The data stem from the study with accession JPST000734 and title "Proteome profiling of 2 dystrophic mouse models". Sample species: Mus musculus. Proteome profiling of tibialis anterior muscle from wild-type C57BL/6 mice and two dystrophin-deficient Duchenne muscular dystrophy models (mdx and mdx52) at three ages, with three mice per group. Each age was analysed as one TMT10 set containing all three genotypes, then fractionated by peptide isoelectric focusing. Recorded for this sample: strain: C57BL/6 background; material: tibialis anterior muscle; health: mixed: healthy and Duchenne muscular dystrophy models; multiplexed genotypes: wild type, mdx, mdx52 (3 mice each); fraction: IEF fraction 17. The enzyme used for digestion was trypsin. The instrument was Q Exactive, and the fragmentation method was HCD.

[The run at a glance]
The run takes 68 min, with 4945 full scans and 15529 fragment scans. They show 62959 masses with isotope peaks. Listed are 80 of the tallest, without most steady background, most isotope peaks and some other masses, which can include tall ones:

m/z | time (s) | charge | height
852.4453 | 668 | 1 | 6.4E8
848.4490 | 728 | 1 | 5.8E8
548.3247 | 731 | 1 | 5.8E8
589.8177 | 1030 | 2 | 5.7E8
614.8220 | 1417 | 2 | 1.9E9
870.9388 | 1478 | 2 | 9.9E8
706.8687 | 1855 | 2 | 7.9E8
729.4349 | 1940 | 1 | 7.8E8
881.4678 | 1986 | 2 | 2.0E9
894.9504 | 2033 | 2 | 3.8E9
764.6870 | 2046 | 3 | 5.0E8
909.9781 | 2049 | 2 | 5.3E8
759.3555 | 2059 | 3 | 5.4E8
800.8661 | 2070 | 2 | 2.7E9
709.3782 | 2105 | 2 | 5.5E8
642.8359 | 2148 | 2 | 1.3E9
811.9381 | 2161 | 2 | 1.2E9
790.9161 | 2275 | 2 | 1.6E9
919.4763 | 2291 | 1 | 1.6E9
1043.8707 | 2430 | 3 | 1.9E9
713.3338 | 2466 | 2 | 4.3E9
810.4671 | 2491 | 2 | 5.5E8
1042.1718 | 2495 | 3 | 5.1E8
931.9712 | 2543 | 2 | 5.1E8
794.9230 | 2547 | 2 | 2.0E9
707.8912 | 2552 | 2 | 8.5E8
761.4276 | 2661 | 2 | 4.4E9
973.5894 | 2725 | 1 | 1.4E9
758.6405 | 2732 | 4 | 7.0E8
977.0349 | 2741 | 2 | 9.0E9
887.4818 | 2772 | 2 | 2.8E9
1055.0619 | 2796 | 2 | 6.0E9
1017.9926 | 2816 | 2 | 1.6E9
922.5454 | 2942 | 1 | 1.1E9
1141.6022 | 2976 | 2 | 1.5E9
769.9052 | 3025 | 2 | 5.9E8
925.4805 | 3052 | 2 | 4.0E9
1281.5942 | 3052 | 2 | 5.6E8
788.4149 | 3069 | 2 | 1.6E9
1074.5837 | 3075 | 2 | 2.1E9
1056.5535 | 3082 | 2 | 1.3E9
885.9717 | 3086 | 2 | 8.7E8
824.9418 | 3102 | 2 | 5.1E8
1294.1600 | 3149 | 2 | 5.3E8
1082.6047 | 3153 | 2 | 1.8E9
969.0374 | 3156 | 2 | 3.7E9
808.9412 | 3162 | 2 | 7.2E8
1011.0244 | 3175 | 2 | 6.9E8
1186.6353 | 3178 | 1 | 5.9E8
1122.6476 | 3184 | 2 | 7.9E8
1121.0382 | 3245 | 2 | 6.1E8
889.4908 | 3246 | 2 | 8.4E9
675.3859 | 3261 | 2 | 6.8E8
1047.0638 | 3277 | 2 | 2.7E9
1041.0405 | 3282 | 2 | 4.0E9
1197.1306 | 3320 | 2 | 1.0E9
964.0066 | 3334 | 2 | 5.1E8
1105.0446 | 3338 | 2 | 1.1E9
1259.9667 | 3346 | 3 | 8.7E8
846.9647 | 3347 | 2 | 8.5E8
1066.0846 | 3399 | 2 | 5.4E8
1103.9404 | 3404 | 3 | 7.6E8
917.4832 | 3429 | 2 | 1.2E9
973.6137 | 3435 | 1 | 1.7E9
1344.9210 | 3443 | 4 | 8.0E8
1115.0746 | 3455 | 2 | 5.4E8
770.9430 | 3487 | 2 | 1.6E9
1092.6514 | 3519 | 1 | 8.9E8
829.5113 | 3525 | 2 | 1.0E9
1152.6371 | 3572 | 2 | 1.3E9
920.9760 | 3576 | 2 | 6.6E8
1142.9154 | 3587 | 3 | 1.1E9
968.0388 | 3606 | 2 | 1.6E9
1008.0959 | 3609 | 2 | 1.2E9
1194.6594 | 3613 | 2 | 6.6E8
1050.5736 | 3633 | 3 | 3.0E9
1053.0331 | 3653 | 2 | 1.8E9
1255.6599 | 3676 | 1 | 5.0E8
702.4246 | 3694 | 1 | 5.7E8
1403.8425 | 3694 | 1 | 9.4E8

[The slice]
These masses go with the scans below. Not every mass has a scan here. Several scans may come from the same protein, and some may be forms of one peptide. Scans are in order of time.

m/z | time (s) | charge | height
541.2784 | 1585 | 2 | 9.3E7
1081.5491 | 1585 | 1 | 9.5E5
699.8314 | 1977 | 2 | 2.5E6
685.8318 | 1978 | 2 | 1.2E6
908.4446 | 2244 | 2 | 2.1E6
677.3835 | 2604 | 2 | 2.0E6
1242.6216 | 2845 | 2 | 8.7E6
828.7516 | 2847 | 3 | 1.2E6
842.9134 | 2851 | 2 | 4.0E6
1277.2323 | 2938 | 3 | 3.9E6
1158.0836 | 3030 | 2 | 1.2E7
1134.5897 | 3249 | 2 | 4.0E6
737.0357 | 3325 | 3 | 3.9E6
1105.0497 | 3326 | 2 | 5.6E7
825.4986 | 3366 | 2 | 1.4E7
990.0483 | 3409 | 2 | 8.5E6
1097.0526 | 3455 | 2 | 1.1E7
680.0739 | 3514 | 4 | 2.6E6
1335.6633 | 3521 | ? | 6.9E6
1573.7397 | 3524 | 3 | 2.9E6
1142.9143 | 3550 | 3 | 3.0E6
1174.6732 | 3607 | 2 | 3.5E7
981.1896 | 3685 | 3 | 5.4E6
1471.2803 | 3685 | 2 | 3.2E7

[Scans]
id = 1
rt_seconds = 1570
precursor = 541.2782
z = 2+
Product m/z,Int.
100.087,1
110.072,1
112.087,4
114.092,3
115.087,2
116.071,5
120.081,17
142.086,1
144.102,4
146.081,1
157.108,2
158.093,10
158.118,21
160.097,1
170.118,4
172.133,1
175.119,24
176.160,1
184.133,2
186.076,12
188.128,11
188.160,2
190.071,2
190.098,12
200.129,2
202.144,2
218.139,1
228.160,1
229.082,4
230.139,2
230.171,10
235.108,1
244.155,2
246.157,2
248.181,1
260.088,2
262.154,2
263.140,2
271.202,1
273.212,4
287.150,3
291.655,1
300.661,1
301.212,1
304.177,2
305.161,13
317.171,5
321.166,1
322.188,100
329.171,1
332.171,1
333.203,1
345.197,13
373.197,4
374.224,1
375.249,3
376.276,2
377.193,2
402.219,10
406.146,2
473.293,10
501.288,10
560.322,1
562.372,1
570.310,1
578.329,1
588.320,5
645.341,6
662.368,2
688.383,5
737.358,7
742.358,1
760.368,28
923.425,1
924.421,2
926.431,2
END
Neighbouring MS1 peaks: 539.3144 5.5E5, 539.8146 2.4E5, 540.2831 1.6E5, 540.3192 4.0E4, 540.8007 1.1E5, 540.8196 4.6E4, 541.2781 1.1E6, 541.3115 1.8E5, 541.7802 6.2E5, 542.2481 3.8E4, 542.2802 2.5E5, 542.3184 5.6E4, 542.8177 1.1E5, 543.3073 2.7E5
Peptide: [TMT6plex]-DGVSGDFR, probability 0.99
Source protein: Ribosyldihydronicotinamide dehydrogenase [quinone] (Nqo2, Q9JI75)
Peak identities:
175.119,y1
322.188,y2
737.358,y7
345.197,b1
402.219,b2
501.288,b3
588.320,b4
645.341,b5
760.368,b6
157.108,y1-H2O
158.093,y1-NH3
304.177,y2-H2O
305.161,y2-NH3
570.310,b4-H2O
742.358,b6-H2O
374.224,a2
473.293,a3
560.322,a4
260.088,internal SGD
112.087,imm. R-NH3
120.081,imm. F
230.171,cleaved tag

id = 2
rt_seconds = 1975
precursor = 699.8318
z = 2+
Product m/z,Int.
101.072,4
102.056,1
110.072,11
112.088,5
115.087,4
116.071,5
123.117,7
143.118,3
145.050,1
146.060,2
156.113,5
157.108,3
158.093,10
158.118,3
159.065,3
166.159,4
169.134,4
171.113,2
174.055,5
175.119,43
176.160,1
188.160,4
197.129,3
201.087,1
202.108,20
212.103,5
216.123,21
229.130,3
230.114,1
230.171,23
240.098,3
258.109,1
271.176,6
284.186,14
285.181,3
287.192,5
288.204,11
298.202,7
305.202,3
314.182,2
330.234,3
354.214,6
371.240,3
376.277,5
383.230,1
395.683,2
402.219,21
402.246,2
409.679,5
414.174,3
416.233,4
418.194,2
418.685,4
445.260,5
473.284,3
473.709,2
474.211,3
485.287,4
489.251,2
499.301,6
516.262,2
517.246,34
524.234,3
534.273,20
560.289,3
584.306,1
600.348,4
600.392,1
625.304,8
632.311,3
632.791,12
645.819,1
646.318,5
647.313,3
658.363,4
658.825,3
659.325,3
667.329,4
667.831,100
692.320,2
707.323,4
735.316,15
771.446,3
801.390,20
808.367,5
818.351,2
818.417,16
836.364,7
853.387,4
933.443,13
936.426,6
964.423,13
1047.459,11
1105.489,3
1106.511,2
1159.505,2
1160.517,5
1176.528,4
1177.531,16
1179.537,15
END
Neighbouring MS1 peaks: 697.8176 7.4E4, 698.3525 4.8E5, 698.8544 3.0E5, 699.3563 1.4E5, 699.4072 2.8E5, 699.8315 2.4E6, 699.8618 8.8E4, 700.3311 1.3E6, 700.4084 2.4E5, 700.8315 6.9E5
Peptide: [TMT6plex]-GDDW[Dioxidation]TQM[Oxidation]LR, probability 0.90
Source protein: Threonine synthase-like 2 (Thnsl2, Q80W22)
Peak identities:
175.119,y1
288.204,y2
287.192,b1
402.219,b2
517.246,b3
735.316,b4
836.364,b5
964.423,b6
157.108,y1-H2O
158.093,y1-NH3
271.176,y2-NH3
371.240,y3-CH4SO
499.301,y4-CH4SO
600.348,y5-CH4SO
647.313,y5-NH3
818.417,y6-CH4SO
933.443,y7-CH4SO
818.351,b5-H2O
1047.459,b7-CH4SO
489.251,a3
707.323,a4
808.367,a5
936.426,a6
667.831,p-CH4SO 2+
101.072,imm. Q
112.088,imm. R-NH3
230.171,cleaved tag

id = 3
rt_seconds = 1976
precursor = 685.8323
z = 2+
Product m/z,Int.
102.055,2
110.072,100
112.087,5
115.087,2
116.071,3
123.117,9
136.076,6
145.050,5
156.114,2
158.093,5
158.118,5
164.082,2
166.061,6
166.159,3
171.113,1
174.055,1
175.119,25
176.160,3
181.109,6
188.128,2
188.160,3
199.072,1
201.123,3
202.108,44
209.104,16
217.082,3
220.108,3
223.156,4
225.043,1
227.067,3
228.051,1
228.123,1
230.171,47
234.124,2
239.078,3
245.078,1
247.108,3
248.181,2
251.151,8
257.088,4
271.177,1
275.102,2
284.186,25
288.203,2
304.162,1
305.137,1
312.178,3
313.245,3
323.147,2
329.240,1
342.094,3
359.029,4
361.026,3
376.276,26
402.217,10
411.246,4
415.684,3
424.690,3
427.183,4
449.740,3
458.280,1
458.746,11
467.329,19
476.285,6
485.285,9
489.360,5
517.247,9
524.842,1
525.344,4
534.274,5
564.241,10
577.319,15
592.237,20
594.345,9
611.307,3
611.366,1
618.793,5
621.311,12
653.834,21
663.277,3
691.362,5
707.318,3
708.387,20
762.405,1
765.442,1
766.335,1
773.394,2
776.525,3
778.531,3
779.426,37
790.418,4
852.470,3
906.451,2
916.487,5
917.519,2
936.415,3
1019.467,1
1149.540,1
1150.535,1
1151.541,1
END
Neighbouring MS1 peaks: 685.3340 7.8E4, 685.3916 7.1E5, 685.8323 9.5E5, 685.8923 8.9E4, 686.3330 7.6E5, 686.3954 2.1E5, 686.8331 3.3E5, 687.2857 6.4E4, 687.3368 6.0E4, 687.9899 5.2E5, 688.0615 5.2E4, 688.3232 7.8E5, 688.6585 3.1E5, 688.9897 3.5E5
Peptide: [TMT6plex]-GDDW[Trp->Kynurenin]TQM[Oxidation]LR, probability 0.40; something unlisted, probability 0.60
Source protein: Threonine synthase-like 2 (Thnsl2, Q80W22), if the peptide is right
Peak identities:
175.119,y1
288.203,y2
402.217,b2
517.247,b3
707.318,b4
936.415,b6
158.093,y1-NH3
271.177,y2-NH3
790.418,y6-CH4SO
1019.467,b7-CH4SO
653.834,p-CH4SO 2+
112.087,imm. R-NH3
230.171,cleaved tag

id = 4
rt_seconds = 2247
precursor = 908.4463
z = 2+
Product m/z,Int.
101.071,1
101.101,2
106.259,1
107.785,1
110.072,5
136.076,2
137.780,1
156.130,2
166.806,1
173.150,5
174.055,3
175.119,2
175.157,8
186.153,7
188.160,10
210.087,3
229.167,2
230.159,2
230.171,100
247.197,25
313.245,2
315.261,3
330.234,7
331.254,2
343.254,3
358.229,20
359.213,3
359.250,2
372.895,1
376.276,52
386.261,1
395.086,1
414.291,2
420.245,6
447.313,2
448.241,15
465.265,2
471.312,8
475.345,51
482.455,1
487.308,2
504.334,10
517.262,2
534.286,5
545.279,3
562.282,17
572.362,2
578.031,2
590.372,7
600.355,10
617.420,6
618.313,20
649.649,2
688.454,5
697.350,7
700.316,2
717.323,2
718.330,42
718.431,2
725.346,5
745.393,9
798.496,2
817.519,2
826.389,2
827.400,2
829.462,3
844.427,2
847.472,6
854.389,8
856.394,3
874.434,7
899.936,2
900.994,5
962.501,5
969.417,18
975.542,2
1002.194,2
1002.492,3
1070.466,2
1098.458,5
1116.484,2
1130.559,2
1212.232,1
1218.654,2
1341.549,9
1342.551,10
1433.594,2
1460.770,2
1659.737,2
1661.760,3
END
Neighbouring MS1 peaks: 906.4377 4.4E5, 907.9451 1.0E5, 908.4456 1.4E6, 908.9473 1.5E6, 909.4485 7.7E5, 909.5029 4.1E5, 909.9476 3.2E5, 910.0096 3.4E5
Peptide: [TMT6plex]-W[Dioxidation]NYEDEQDVK[TMT6plex], probability 0.90
Source protein: Neutral alpha-glucosidase C (Ganc, Q8BVW0)
Peak identities:
376.276,y1
475.345,y2
590.372,y3
718.431,y4
847.472,y5
962.501,y6
448.241,b1
562.282,b2
725.346,b3
854.389,b4
969.417,b5
1098.458,b6
1341.549,b8
359.250,y1-NH3
572.362,y3-H2O
829.462,y5-H2O
420.245,a1
534.286,a2
697.350,a3
826.389,a4
1070.466,a6
899.936,p-NH3 2+
101.071,imm. Q
136.076,imm. Y
230.171,cleaved tag
1342.551,b8 isotope

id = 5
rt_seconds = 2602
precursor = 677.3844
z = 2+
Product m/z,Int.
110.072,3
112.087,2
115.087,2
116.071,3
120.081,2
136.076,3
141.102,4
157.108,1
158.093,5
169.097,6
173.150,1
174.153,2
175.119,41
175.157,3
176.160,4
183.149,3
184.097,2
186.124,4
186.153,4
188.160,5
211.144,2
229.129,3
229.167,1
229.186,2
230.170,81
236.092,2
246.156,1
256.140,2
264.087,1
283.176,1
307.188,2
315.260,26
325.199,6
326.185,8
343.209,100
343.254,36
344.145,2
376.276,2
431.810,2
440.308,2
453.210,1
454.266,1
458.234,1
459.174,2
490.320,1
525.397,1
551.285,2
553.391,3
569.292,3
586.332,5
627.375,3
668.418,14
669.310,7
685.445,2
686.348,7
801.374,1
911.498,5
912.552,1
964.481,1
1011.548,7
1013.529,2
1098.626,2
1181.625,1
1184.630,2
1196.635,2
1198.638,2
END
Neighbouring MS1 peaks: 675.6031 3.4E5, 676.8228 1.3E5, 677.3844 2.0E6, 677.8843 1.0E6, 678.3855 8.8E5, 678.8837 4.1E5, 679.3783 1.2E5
Peptide: [TMT6plex]-LPLDK[Succinyl]DPAR, probability 0.90
Source protein: Plectin (Plec, Q9QXS1)
Peak identities:
175.119,y1
246.156,y2
343.209,y3
458.234,y4
686.348,y5
801.374,y6
343.254,b1
440.308,b2
553.391,b3
668.418,b4
1011.548,b6
157.108,y1-H2O
158.093,y1-NH3
229.129,y2-NH3
325.199,y3-H2O
326.185,y3-NH3
315.260,a1
525.397,a3
141.102,internal PA-CO
169.097,internal PA
183.149,internal PL-CO
211.144,internal PL
344.145,internal DK[Succinyl]
459.174,internal DK[Succinyl]D
669.310,internal PLDK[Succinyl]D
112.087,imm. R-NH3
230.170,cleaved tag

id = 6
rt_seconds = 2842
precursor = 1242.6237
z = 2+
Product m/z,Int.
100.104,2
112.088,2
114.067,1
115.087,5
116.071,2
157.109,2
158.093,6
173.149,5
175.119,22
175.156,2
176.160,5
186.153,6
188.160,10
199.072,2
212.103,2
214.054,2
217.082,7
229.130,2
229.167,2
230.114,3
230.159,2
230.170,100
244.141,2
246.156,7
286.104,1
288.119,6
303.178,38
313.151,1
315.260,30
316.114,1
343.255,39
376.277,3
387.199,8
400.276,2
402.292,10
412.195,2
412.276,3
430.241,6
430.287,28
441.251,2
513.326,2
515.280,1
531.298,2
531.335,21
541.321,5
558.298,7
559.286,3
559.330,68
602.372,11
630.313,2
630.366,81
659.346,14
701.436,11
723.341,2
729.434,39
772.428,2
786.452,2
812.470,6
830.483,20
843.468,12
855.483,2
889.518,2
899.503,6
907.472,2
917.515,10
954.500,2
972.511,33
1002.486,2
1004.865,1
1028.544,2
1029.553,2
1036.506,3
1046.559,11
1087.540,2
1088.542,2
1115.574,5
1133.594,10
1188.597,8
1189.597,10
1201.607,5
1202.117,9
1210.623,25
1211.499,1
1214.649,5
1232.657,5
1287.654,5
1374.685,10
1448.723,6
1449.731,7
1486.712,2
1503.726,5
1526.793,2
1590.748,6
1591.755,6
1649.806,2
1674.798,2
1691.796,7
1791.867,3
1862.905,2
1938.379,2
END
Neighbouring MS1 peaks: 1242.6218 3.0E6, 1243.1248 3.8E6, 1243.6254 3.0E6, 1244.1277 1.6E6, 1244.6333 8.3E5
Peptide: [TMT6plex]-LSEAVTSESVTDEAITQTM[Oxidation]AR, probability 0.99
Source protein: Threonine synthase-like 2 (Thnsl2, Q80W22)
Peak identities:
175.119,y1
246.156,y2
723.341,y6
907.472,y8
1036.506,y9
343.255,b1
430.287,b2
559.330,b3
630.366,b4
729.434,b5
830.483,b6
917.515,b7
1046.559,b8
1133.594,b9
1232.657,b10
1448.723,b12
157.109,y1-H2O
158.093,y1-NH3
229.130,y2-NH3
430.241,y4-CH4SO
558.298,y5-CH4SO
659.346,y6-CH4SO
772.428,y7-CH4SO
843.468,y8-CH4SO
972.511,y9-CH4SO
1087.540,y10-CH4SO
1287.654,y12-CH4SO
1374.685,y13-CH4SO
1503.726,y14-CH4SO
412.276,b2-H2O
541.321,b3-H2O
812.470,b6-H2O
899.503,b7-H2O
1028.544,b8-H2O
1115.574,b9-H2O
1214.649,b10-H2O
315.260,a1
402.292,a2
531.335,a3
602.372,a4
701.436,a5
889.518,a7
1210.623,p-CH4SO 2+
199.072,internal SE-H2O
212.103,internal TQ-H2O
217.082,internal SE
230.114,internal TQ
288.119,internal SEA
316.114,internal DEA
112.088,imm. R-NH3
230.170,cleaved tag
1029.553,b8-H2O isotope
1088.542,y10-CH4SO isotope
1449.731,b12 isotope

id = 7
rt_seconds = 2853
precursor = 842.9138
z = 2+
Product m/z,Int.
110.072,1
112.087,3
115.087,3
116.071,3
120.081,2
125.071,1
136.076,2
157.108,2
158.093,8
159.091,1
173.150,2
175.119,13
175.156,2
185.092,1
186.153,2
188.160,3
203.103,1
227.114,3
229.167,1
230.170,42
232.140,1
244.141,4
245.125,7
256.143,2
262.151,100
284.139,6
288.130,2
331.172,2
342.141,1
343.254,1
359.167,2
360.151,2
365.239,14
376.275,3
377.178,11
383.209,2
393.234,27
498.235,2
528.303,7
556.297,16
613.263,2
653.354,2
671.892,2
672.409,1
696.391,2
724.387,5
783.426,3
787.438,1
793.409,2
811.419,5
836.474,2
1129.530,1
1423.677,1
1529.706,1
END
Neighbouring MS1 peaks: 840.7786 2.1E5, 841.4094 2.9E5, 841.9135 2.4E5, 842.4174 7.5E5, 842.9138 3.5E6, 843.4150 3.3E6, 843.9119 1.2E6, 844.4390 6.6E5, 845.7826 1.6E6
Peptide: [TMT6plex]-YYPASPWVDN[Deamidated]SR, probability 0.99
Source protein: Voltage-dependent calcium channel subunit alpha-2/delta-1 (Cacna2d1, O08532)
Peak identities:
175.119,y1
262.151,y2
377.178,y3
1129.530,y10
393.234,b1
556.297,b2
653.354,b3
724.387,b4
811.419,b5
1423.677,b10
157.108,y1-H2O
158.093,y1-NH3
244.141,y2-H2O
245.125,y2-NH3
359.167,y3-H2O
360.151,y3-NH3
793.409,b5-H2O
365.239,a1
528.303,a2
696.391,a4
783.426,a5
185.092,internal SP
256.143,internal PW-CO
284.139,internal PW
383.209,internal PWV
498.235,internal PWVD
613.263,internal PWVDN[Deamidated]
112.087,imm. R-NH3
136.076,imm. Y
159.091,imm. W
230.170,cleaved tag

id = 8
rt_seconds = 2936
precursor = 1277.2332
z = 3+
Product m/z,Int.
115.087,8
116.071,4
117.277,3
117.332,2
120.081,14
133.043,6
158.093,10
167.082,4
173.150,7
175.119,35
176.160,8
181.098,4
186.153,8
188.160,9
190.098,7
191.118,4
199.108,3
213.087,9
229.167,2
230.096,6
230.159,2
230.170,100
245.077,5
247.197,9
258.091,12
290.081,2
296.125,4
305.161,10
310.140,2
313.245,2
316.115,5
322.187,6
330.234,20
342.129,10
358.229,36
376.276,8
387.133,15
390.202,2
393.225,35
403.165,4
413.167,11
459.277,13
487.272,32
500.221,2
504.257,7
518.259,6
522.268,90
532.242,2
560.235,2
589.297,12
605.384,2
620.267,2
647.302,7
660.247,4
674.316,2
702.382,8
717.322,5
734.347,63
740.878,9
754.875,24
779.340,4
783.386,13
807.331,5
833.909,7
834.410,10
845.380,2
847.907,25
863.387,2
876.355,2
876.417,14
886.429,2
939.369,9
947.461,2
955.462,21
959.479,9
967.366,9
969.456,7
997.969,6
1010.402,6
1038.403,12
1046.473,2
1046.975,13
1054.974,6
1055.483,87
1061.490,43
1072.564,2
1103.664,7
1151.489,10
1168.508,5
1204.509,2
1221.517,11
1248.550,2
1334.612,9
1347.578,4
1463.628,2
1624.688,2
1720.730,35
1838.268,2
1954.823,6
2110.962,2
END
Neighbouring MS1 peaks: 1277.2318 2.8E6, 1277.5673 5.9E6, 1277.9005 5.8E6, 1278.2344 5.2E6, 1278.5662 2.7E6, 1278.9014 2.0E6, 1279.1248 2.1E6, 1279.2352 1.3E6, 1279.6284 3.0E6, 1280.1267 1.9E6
Peptide: [TMT6plex]-QEC[Carbamidomethyl]C[Carbamidomethyl]C[Carbamidomethyl]ALK[TMT6plex]GEGWGDPC[Carbamidomethyl]ELC[Carbamidomethyl]PTEPDEAFR, probability 0.99
Source protein: Fibrillin-1 (Fbn1, Q61554)
Peak identities:
175.119,y1
322.187,y2
393.225,y3
522.268,y4
734.347,y6
863.387,y7
1061.490,y9
1221.517,y10
1334.612,y11
1720.730,y14
358.229,b1
487.272,b2
647.302,b3
807.331,b4
967.366,b5
1038.403,b6
1151.489,b7
754.875,b8 2+
783.386,b9 2+
847.907,b10 2+
876.417,b11 2+
969.456,b12 2+
997.969,b13 2+
1055.483,b14 2+
1248.550,b17 2+
158.093,y1-NH3
305.161,y2-NH3
504.257,y4-H2O
620.267,y5-NH3
717.322,y6-NH3
845.380,y7-H2O
1046.473,b14-H2O 2+
1046.975,b14-NH3 2+
330.234,a1
459.277,a2
779.340,a4
939.369,a5
1010.402,a6
181.098,internal PT-H2O
199.108,internal PT
213.087,internal DP
230.096,internal PC[Carbamidomethyl]-CO
245.077,internal DE
258.091,internal PC[Carbamidomethyl]
290.081,internal EC[Carbamidomethyl]
316.115,internal DEA
342.129,internal EPD
387.133,internal PC[Carbamidomethyl]E
403.165,internal C[Carbamidomethyl]EL
413.167,internal PDEA
500.221,internal PC[Carbamidomethyl]EL
560.235,internal PDEAF
660.247,internal PC[Carbamidomethyl]ELC[Carbamidomethyl]
120.081,imm. F
133.043,imm. C(cam)
230.170,cleaved tag

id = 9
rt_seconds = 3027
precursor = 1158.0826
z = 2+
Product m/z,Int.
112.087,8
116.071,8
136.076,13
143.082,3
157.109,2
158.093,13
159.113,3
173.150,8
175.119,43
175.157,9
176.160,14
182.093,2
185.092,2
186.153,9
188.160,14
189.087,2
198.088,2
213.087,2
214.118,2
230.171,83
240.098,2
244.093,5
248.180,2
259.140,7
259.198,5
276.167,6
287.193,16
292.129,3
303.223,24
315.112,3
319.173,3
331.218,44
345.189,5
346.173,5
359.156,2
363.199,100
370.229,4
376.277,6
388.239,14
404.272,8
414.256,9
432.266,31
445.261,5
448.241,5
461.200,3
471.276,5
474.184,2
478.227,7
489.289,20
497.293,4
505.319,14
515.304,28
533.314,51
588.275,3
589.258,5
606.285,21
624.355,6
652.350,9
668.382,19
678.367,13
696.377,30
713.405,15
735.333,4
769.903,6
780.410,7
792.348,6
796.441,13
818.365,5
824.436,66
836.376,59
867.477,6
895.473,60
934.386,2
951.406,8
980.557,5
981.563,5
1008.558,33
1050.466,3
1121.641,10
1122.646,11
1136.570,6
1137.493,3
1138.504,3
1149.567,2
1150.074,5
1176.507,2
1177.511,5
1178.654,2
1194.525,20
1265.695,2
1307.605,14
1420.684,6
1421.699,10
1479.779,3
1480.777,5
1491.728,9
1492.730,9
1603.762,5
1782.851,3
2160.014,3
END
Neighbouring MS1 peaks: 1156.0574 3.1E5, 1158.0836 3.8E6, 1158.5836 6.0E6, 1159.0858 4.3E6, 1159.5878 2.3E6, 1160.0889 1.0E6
Peptide: [TMT6plex]-TTTYQALLGSVDTEQDSTR, probability 0.99
Source protein: Neutral alpha-glucosidase C (Ganc, Q8BVW0)
Peak identities:
175.119,y1
276.167,y2
363.199,y3
478.227,y4
606.285,y5
735.333,y6
836.376,y7
951.406,y8
1050.466,y9
1137.493,y10
1194.525,y11
1307.605,y12
1420.684,y13
1491.728,y14
1782.851,y16
331.218,b1
432.266,b2
533.314,b3
696.377,b4
824.436,b5
895.473,b6
1008.558,b7
1121.641,b8
1178.654,b9
1265.695,b10
1479.779,b12
157.109,y1-H2O
158.093,y1-NH3
259.140,y2-NH3
345.189,y3-H2O
346.173,y3-NH3
461.200,y4-NH3
588.275,y5-H2O
589.258,y5-NH3
818.365,y7-H2O
1176.507,y11-H2O
414.256,b2-H2O
515.304,b3-H2O
678.367,b4-H2O
303.223,a1
404.272,a2
505.319,a3
668.382,a4
796.441,a5
867.477,a6
980.557,a7
1149.567,p-NH3 2+
189.087,internal ST
244.093,internal QD
292.129,internal YQ
359.156,internal TEQ
474.184,internal DTEQ
112.087,imm. R-NH3
136.076,imm. Y
230.171,cleaved tag
981.563,a7 isotope
1122.646,b8 isotope
1138.504,y10 isotope
1150.074,p-NH3 2+ isotope
1421.699,y13 isotope
1480.777,b12 isotope
1492.730,y14 isotope

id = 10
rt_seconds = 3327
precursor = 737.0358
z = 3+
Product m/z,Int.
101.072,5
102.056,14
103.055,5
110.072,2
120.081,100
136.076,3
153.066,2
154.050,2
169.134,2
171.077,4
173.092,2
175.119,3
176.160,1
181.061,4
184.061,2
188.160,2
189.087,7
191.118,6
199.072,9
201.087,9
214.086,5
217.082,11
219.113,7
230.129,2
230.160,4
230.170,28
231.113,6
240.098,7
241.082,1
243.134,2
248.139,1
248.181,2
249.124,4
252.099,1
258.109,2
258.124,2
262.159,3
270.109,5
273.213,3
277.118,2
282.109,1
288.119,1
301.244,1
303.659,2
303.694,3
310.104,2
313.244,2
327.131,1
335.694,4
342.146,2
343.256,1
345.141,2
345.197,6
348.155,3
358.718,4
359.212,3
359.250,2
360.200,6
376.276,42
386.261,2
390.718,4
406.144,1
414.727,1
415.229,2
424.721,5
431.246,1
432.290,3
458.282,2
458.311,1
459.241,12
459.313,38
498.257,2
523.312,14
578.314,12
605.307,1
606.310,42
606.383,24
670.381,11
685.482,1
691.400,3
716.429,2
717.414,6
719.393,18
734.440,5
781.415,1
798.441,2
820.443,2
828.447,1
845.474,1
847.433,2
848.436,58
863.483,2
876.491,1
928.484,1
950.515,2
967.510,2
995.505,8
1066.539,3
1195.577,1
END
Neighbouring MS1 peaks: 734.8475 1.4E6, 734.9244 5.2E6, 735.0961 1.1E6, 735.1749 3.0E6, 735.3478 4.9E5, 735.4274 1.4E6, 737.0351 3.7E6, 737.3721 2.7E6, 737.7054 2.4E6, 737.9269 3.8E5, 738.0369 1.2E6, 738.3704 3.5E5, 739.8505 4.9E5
Peptide: [TMT6plex]-DNFIEFAESEQFM[Oxidation]K[TMT6plex], probability 0.99
Source protein: Kelch-like protein 31 (Klhl31, Q8BWA5)
Peak identities:
376.276,y1
523.312,y2
262.159,y2 2+
670.381,y3
335.694,y3 2+
798.441,y4
345.197,b1
459.241,b2
606.310,b3
719.393,b4
848.436,b5
995.505,b6
1066.539,b7
1195.577,b8
359.250,y1-NH3
459.313,y2-CH4SO
230.160,y2-CH4SO 2+
606.383,y3-CH4SO
303.694,y3-CH4SO 2+
734.440,y4-CH4SO
781.415,y4-NH3
863.483,y5-CH4SO
950.515,y6-CH4SO
431.246,a2
578.314,a3
691.400,a4
820.443,a5
967.510,a6
173.092,internal AE-CO
189.087,internal ES-CO
191.118,internal FA-CO
199.072,internal ES-H2O
201.087,internal AE
217.082,internal ES
219.113,internal FA
240.098,internal EQ-H2O
243.134,internal IE
249.124,internal EF-CO
258.109,internal EQ
270.109,internal AES-H2O
277.118,internal EF
288.119,internal AES
327.131,internal SEQ-H2O
345.141,internal SEQ
348.155,internal EFA
101.072,imm. Q
102.056,imm. E
120.081,imm. F
230.170,cleaved tag

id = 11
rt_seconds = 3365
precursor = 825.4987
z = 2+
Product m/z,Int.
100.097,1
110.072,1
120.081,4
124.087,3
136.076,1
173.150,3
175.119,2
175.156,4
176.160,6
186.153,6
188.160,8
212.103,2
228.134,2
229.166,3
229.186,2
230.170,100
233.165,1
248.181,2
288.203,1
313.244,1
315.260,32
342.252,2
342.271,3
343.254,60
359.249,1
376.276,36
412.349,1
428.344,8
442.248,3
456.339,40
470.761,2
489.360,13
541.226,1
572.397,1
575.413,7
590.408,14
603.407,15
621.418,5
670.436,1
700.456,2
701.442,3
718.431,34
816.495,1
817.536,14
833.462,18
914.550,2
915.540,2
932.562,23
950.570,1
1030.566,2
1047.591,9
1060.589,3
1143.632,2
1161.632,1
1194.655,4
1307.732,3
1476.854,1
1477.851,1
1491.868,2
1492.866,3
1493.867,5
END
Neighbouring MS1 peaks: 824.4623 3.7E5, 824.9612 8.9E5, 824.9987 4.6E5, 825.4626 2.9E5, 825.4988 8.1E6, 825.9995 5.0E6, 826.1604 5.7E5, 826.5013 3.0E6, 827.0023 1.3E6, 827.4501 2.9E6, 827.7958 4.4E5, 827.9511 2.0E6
Peptide: [TMT6plex]-LLFN[Deamidated]DVQTLK[TMT6plex], probability 0.99
Source protein: Plectin (Plec, Q9QXS1)
Peak identities:
376.276,y1
489.360,y2
590.408,y3
817.536,y5
932.562,y6
1047.591,y7
1194.655,y8
1307.732,y9
343.254,b1
456.339,b2
603.407,b3
718.431,b4
833.462,b5
1060.589,b7
1161.632,b8
359.249,y1-NH3
572.397,y3-H2O
700.456,y4-H2O
701.442,y4-NH3
914.550,y6-H2O
915.540,y6-NH3
1030.566,y7-NH3
1143.632,b8-H2O
315.260,a1
428.344,a2
575.413,a3
816.495,p-H2O 2+
228.134,internal VQ
120.081,imm. F
230.170,cleaved tag

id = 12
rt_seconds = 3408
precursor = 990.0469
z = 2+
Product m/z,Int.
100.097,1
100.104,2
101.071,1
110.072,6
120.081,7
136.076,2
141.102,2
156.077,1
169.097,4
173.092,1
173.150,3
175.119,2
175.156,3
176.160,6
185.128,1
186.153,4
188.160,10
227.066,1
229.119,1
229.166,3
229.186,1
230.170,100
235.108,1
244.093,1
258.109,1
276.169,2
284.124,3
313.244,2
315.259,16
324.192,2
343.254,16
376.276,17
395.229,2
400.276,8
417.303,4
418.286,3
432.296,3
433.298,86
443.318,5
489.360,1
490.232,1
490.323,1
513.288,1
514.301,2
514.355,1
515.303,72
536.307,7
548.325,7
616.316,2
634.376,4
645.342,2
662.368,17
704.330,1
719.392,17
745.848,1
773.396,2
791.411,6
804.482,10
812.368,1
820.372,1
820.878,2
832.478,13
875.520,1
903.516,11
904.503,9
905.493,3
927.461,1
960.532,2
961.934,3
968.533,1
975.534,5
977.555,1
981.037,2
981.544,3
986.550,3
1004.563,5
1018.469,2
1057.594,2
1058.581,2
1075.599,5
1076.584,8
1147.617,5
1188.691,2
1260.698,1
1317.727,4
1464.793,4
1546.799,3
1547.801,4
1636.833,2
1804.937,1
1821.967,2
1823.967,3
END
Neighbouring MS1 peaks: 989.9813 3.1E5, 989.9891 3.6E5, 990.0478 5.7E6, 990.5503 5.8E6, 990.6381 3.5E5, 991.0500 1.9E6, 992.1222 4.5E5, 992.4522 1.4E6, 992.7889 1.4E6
Peptide: [TMT6plex]-IGDFGLATALENDGK[TMT6plex], probability 0.99
Source protein: Interferon-induced, double-stranded RNA-activated protein kinase (Eif2ak2, Q03963)
Peak identities:
376.276,y1
433.298,y2
548.325,y3
791.411,y5
904.503,y6
975.534,y7
1076.584,y8
1147.617,y9
1260.698,y10
1464.793,y12
1636.833,y14
343.254,b1
400.276,b2
515.303,b3
662.368,b4
719.392,b5
832.478,b6
903.516,b7
1004.563,b8
1075.599,b9
1188.691,b10
1317.727,b11
1546.799,b13
645.342,y4-NH3
773.396,y5-H2O
986.550,b8-H2O
1057.594,b9-H2O
315.259,a1
634.376,a4
804.482,a6
875.520,a7
981.037,p-H2O 2+
173.092,internal AT
185.128,internal LA
244.093,internal EN
120.081,imm. F
230.170,cleaved tag
981.544,p-H2O 2+ isotope
1547.801,b13 isotope

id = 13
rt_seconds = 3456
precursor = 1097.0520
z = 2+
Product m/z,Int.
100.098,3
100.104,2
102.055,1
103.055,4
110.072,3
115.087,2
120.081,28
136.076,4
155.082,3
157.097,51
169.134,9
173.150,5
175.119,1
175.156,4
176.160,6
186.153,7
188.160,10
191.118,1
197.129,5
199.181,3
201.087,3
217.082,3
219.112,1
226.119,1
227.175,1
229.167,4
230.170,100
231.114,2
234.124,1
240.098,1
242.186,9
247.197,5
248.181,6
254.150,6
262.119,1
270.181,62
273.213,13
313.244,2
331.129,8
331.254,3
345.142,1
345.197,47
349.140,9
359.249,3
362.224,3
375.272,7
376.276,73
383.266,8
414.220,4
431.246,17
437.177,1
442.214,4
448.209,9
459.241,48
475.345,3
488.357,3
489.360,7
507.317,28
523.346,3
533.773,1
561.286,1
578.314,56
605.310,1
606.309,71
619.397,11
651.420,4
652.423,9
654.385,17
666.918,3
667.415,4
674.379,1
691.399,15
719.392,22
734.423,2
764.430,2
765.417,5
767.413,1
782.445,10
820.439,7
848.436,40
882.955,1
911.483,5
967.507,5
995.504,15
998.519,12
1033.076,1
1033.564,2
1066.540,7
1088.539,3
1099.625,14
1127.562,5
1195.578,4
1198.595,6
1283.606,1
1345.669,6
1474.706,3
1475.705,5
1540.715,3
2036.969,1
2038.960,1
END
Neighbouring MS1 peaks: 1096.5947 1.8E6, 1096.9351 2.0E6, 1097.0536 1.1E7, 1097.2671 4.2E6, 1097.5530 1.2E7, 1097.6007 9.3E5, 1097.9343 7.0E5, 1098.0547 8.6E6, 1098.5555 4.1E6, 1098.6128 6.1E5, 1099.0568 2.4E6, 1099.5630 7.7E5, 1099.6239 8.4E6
Against scan 10, the neutral mass is about 16.00 Da lighter. Shared peaks include that scan's b2, b3, b4, b5, b6, b7, b8 and y1. Moved by the same mass: that scan's y2 to 507.317, y3 to 654.385, y4 to 782.445.
Peptide: [TMT6plex]-DNFIEFAESEQFMK[TMT6plex], probability 0.99
Source protein: Kelch-like protein 31 (Klhl31, Q8BWA5)
Peak identities:
376.276,y1
507.317,y2
654.385,y3
782.445,y4
911.483,y5
998.519,y6
1127.562,y7
1198.595,y8
1345.669,y9
1474.706,y10
345.197,b1
459.241,b2
606.309,b3
719.392,b4
848.436,b5
995.504,b6
1066.540,b7
1195.578,b8
359.249,y1-NH3
764.430,y4-H2O
765.417,y4-NH3
442.214,b2-NH3
431.246,a2
578.314,a3
691.399,a4
820.439,a5
967.507,a6
1088.539,p-NH3 2+
191.118,internal FA-CO
201.087,internal AE
217.082,internal ES
219.112,internal FA
234.124,internal NF-CO
262.119,internal NF
345.142,internal SEQ
102.055,imm. E
120.081,imm. F
230.170,cleaved tag
1475.705,y10 isotope

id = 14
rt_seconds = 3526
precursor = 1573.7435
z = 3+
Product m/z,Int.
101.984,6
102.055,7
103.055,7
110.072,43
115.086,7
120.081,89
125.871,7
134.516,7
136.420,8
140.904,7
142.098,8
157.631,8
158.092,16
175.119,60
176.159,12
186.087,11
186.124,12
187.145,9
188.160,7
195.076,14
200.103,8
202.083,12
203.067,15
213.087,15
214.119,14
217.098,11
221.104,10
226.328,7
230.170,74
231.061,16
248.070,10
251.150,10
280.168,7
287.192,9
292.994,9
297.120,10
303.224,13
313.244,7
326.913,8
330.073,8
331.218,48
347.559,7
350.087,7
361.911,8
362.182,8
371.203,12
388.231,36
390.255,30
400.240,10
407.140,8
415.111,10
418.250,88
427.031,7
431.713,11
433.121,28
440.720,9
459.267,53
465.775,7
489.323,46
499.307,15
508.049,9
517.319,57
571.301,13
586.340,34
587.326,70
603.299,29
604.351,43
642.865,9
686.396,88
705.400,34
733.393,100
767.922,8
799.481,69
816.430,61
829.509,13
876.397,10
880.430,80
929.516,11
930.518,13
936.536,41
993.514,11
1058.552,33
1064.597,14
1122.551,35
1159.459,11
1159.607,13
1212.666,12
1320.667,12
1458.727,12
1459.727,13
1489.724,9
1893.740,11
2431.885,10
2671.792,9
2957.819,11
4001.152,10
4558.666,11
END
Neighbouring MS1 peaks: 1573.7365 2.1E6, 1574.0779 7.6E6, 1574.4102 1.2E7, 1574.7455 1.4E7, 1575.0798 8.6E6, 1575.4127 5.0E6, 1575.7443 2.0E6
Peptide: [TMT6plex]-TSVSEM[Oxidation]LETLSDDDFVNVASFNSNAQDVSC[Carbamidomethyl]FQHLVQANVR, probability 0.90
Source protein: Voltage-dependent calcium channel subunit alpha-2/delta-1 (Cacna2d1, O08532)
Peak identities:
175.119,y1
388.231,y3
459.267,y4
587.326,y5
686.396,y6
799.481,y7
400.240,y7 2+
936.536,y8
1064.597,y9
1458.727,y12
331.218,b1
418.250,b2
517.319,b3
604.351,b4
733.393,b5
880.430,b6
993.514,b7
1122.551,b8
158.092,y1-NH3
371.203,y3-NH3
499.307,b3-H2O
586.340,b4-H2O
816.430,b6-CH4SO
929.516,b7-CH4SO
1058.552,b8-CH4SO
1159.607,b9-CH4SO
303.224,a1
390.255,a2
489.323,a3
705.400,a5
186.087,internal NA
186.124,internal VN-CO
200.103,internal AQ
202.083,internal NS
203.067,internal SD
214.119,internal VN
231.061,internal DD
248.070,internal SC[Carbamidomethyl]
251.150,internal HL
433.121,internal SDDD
102.055,imm. E
110.072,imm. H
120.081,imm. F
230.170,cleaved tag
930.518,b7-CH4SO isotope
1459.727,y12 isotope

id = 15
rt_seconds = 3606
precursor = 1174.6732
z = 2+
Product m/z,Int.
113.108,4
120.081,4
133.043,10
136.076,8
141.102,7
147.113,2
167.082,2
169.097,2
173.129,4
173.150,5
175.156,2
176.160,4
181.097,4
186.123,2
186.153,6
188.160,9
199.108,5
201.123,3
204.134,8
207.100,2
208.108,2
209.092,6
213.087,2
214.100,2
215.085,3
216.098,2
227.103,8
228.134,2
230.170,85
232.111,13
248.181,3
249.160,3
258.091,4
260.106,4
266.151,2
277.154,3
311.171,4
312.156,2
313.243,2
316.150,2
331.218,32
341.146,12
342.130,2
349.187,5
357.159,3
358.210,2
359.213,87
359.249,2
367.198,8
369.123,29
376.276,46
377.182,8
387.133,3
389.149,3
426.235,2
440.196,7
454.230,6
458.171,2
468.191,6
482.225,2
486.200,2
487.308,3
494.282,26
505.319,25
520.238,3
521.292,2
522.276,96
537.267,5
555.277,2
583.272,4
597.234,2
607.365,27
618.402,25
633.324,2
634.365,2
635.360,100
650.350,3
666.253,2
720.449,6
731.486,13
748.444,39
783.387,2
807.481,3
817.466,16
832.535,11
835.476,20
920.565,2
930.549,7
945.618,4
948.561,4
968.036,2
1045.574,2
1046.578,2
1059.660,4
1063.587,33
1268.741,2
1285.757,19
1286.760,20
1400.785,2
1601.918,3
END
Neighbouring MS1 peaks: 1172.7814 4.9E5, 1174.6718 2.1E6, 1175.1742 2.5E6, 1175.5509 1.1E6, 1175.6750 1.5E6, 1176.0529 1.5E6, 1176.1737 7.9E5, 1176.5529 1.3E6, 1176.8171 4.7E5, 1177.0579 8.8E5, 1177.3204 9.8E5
Peptide: [TMT6plex]-EYLISLDPENLTLLEK[TMT6plex], probability 0.99
Source protein: Peroxisomal carnitine O-octanoyltransferase (Crot, Q9DC50)
Peak identities:
376.276,y1
505.319,y2
618.402,y3
731.486,y4
832.535,y5
945.618,y6
1059.660,y7
1285.757,y9
1400.785,y10
359.213,b1
522.276,b2
635.360,b3
748.444,b4
835.476,b5
948.561,b6
1063.587,b7
359.249,y1-NH3
487.308,y2-H2O
1268.741,y9-NH3
817.466,b5-H2O
930.549,b6-H2O
1045.574,b7-H2O
331.218,a1
494.282,a2
607.365,a3
720.449,a4
807.481,a5
920.565,a6
173.129,internal IS-CO
199.108,internal PE-CO
201.123,internal IS
209.092,internal PE-H2O
213.087,internal DP
227.103,internal PE
228.134,internal NL
249.160,internal YL-CO
277.154,internal YL
316.150,internal SLD
341.146,internal PEN
342.130,internal DPE
454.230,internal PENL
555.277,internal PENLT
136.076,imm. Y
230.170,cleaved tag
1046.578,b7-H2O isotope
1286.760,y9 isotope

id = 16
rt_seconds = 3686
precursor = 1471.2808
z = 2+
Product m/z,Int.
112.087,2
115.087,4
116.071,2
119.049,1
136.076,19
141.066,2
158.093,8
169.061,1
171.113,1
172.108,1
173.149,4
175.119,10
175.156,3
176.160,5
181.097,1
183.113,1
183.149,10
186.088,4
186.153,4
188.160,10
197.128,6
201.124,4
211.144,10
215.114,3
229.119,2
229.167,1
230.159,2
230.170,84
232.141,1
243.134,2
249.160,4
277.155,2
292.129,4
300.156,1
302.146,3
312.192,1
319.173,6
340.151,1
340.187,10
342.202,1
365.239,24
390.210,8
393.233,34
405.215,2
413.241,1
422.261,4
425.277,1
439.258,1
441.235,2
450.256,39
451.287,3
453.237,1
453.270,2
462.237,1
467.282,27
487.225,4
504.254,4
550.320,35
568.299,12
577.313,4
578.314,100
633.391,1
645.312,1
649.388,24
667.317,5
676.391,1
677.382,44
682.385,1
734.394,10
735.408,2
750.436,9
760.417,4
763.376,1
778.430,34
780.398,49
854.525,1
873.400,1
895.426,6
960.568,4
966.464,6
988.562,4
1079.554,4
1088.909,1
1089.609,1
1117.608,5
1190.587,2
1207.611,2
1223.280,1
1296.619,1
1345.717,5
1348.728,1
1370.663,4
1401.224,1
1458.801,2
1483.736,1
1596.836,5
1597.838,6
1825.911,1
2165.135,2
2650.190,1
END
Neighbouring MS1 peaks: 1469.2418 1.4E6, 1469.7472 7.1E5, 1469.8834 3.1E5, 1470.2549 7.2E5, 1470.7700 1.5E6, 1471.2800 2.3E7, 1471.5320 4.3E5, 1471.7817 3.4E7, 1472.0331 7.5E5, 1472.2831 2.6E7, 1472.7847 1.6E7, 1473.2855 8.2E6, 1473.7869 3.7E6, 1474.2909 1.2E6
Peptide: [TMT6plex]-YGQVTPLEIDILYQLADLYNASGR, probability 0.99
Source protein: Electrogenic aspartate/glutamate antiporter SLC25A12, mitochondrial (Slc25a12, Q8BH59)
Peak identities:
175.119,y1
232.141,y2
319.173,y3
390.210,y4
504.254,y5
667.317,y6
780.398,y7
895.426,y8
966.464,y9
1079.554,y10
1207.611,y11
1370.663,y12
1596.836,y14
393.233,b1
450.256,b2
578.314,b3
677.382,b4
778.430,b5
988.562,b7
1117.608,b8
1345.717,b10
1458.801,b11
158.093,y1-NH3
215.114,y2-NH3
302.146,y3-NH3
487.225,y5-NH3
763.376,y7-NH3
1190.587,y11-NH3
760.417,b5-H2O
365.239,a1
422.261,a2
550.320,a3
649.388,a4
750.436,a5
960.568,a7
1089.609,a8
183.113,internal VT-H2O
183.149,internal PL-CO
186.088,internal GQ
201.124,internal VT
211.144,internal PL
229.119,internal ID
243.134,internal LE
249.160,internal LY-CO
277.155,internal LY
292.129,internal YQ
300.156,internal LAD
312.192,internal TPL
340.187,internal PLE
342.202,internal IDI
405.215,internal LYQ
413.241,internal LADL
441.235,internal TPLE
453.270,internal PLEI
462.237,internal LYNA
568.299,internal PLEID
112.087,imm. R-NH3
136.076,imm. Y
230.170,cleaved tag
1597.838,y14 isotope

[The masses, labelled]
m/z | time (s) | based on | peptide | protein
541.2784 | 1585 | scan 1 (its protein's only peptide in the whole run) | [TMT6plex]-DGVSGDFR | Nqo2 (rests on one peptide)
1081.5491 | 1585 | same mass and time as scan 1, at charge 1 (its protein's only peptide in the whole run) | [TMT6plex]-DGVSGDFR | Nqo2 (rests on one peptide)
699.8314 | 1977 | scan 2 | [TMT6plex]-GDDW[Dioxidation]TQM[Oxidation]LR | Thnsl2
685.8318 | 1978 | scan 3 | [TMT6plex]-GDDW[Trp->Kynurenin]TQM[Oxidation]LR (only a guess) | Thnsl2, if the peptide is right
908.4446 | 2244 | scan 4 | [TMT6plex]-W[Dioxidation]NYEDEQDVK[TMT6plex] | Ganc
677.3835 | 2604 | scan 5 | [TMT6plex]-LPLDK[Succinyl]DPAR | Plec
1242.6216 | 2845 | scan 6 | [TMT6plex]-LSEAVTSESVTDEAITQTM[Oxidation]AR | Thnsl2
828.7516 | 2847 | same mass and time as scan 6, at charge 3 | [TMT6plex]-LSEAVTSESVTDEAITQTM[Oxidation]AR | Thnsl2
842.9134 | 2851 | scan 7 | [TMT6plex]-YYPASPWVDN[Deamidated]SR | Cacna2d1
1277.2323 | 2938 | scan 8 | [TMT6plex]-QEC[Carbamidomethyl]C[Carbamidomethyl]C[Carbamidomethyl]ALK[TMT6plex]GEGWGDPC[Carbamidomethyl]ELC[Carbamidomethyl]PTEPDEAFR | Fbn1
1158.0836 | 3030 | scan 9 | [TMT6plex]-TTTYQALLGSVDTEQDSTR | Ganc
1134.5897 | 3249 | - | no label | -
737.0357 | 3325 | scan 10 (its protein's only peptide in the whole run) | [TMT6plex]-DNFIEFAESEQFM[Oxidation]K[TMT6plex] | Klhl31 (rests on one peptide)
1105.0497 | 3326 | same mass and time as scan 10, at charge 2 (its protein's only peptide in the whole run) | [TMT6plex]-DNFIEFAESEQFM[Oxidation]K[TMT6plex] | Klhl31 (rests on one peptide)
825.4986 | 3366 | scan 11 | [TMT6plex]-LLFN[Deamidated]DVQTLK[TMT6plex] | Plec
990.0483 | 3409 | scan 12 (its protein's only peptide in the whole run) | [TMT6plex]-IGDFGLATALENDGK[TMT6plex] | Eif2ak2 (rests on one peptide)
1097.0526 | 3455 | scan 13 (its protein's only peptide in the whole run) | [TMT6plex]-DNFIEFAESEQFMK[TMT6plex] | Klhl31 (rests on one peptide)
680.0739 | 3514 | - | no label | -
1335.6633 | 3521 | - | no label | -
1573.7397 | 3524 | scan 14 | [TMT6plex]-TSVSEM[Oxidation]LETLSDDDFVNVASFNSNAQDVSC[Carbamidomethyl]FQHLVQANVR | Cacna2d1
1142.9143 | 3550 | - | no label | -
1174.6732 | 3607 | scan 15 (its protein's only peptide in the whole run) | [TMT6plex]-EYLISLDPENLTLLEK[TMT6plex] | Crot (rests on one peptide)
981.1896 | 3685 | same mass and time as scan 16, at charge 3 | [TMT6plex]-YGQVTPLEIDILYQLADLYNASGR | Slc25a12
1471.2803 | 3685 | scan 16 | [TMT6plex]-YGQVTPLEIDILYQLADLYNASGR | Slc25a12

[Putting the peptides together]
- Scans 2 and 6: 2 peptides of Threonine synthase-like 2 (Thnsl2, Q80W22). These scans cover residues 360-380 and 456-464 of its 483 residues. Scan 3 may belong here too.
- Scans 4 and 9: 2 peptides of Neutral alpha-glucosidase C (Ganc, Q8BVW0). These scans cover residues 40-58 and 354-363 of its 898 residues.
- Scans 5 and 11: 2 peptides of Plectin (Plec, Q9QXS1). These scans cover residues 599-608 and 1154-1162 of its 4691 residues.
- Scans 7 and 14: 2 peptides of Voltage-dependent calcium channel subunit alpha-2/delta-1 (Cacna2d1, O08532). These scans cover residues 217-228 and 274-313 of its 1103 residues.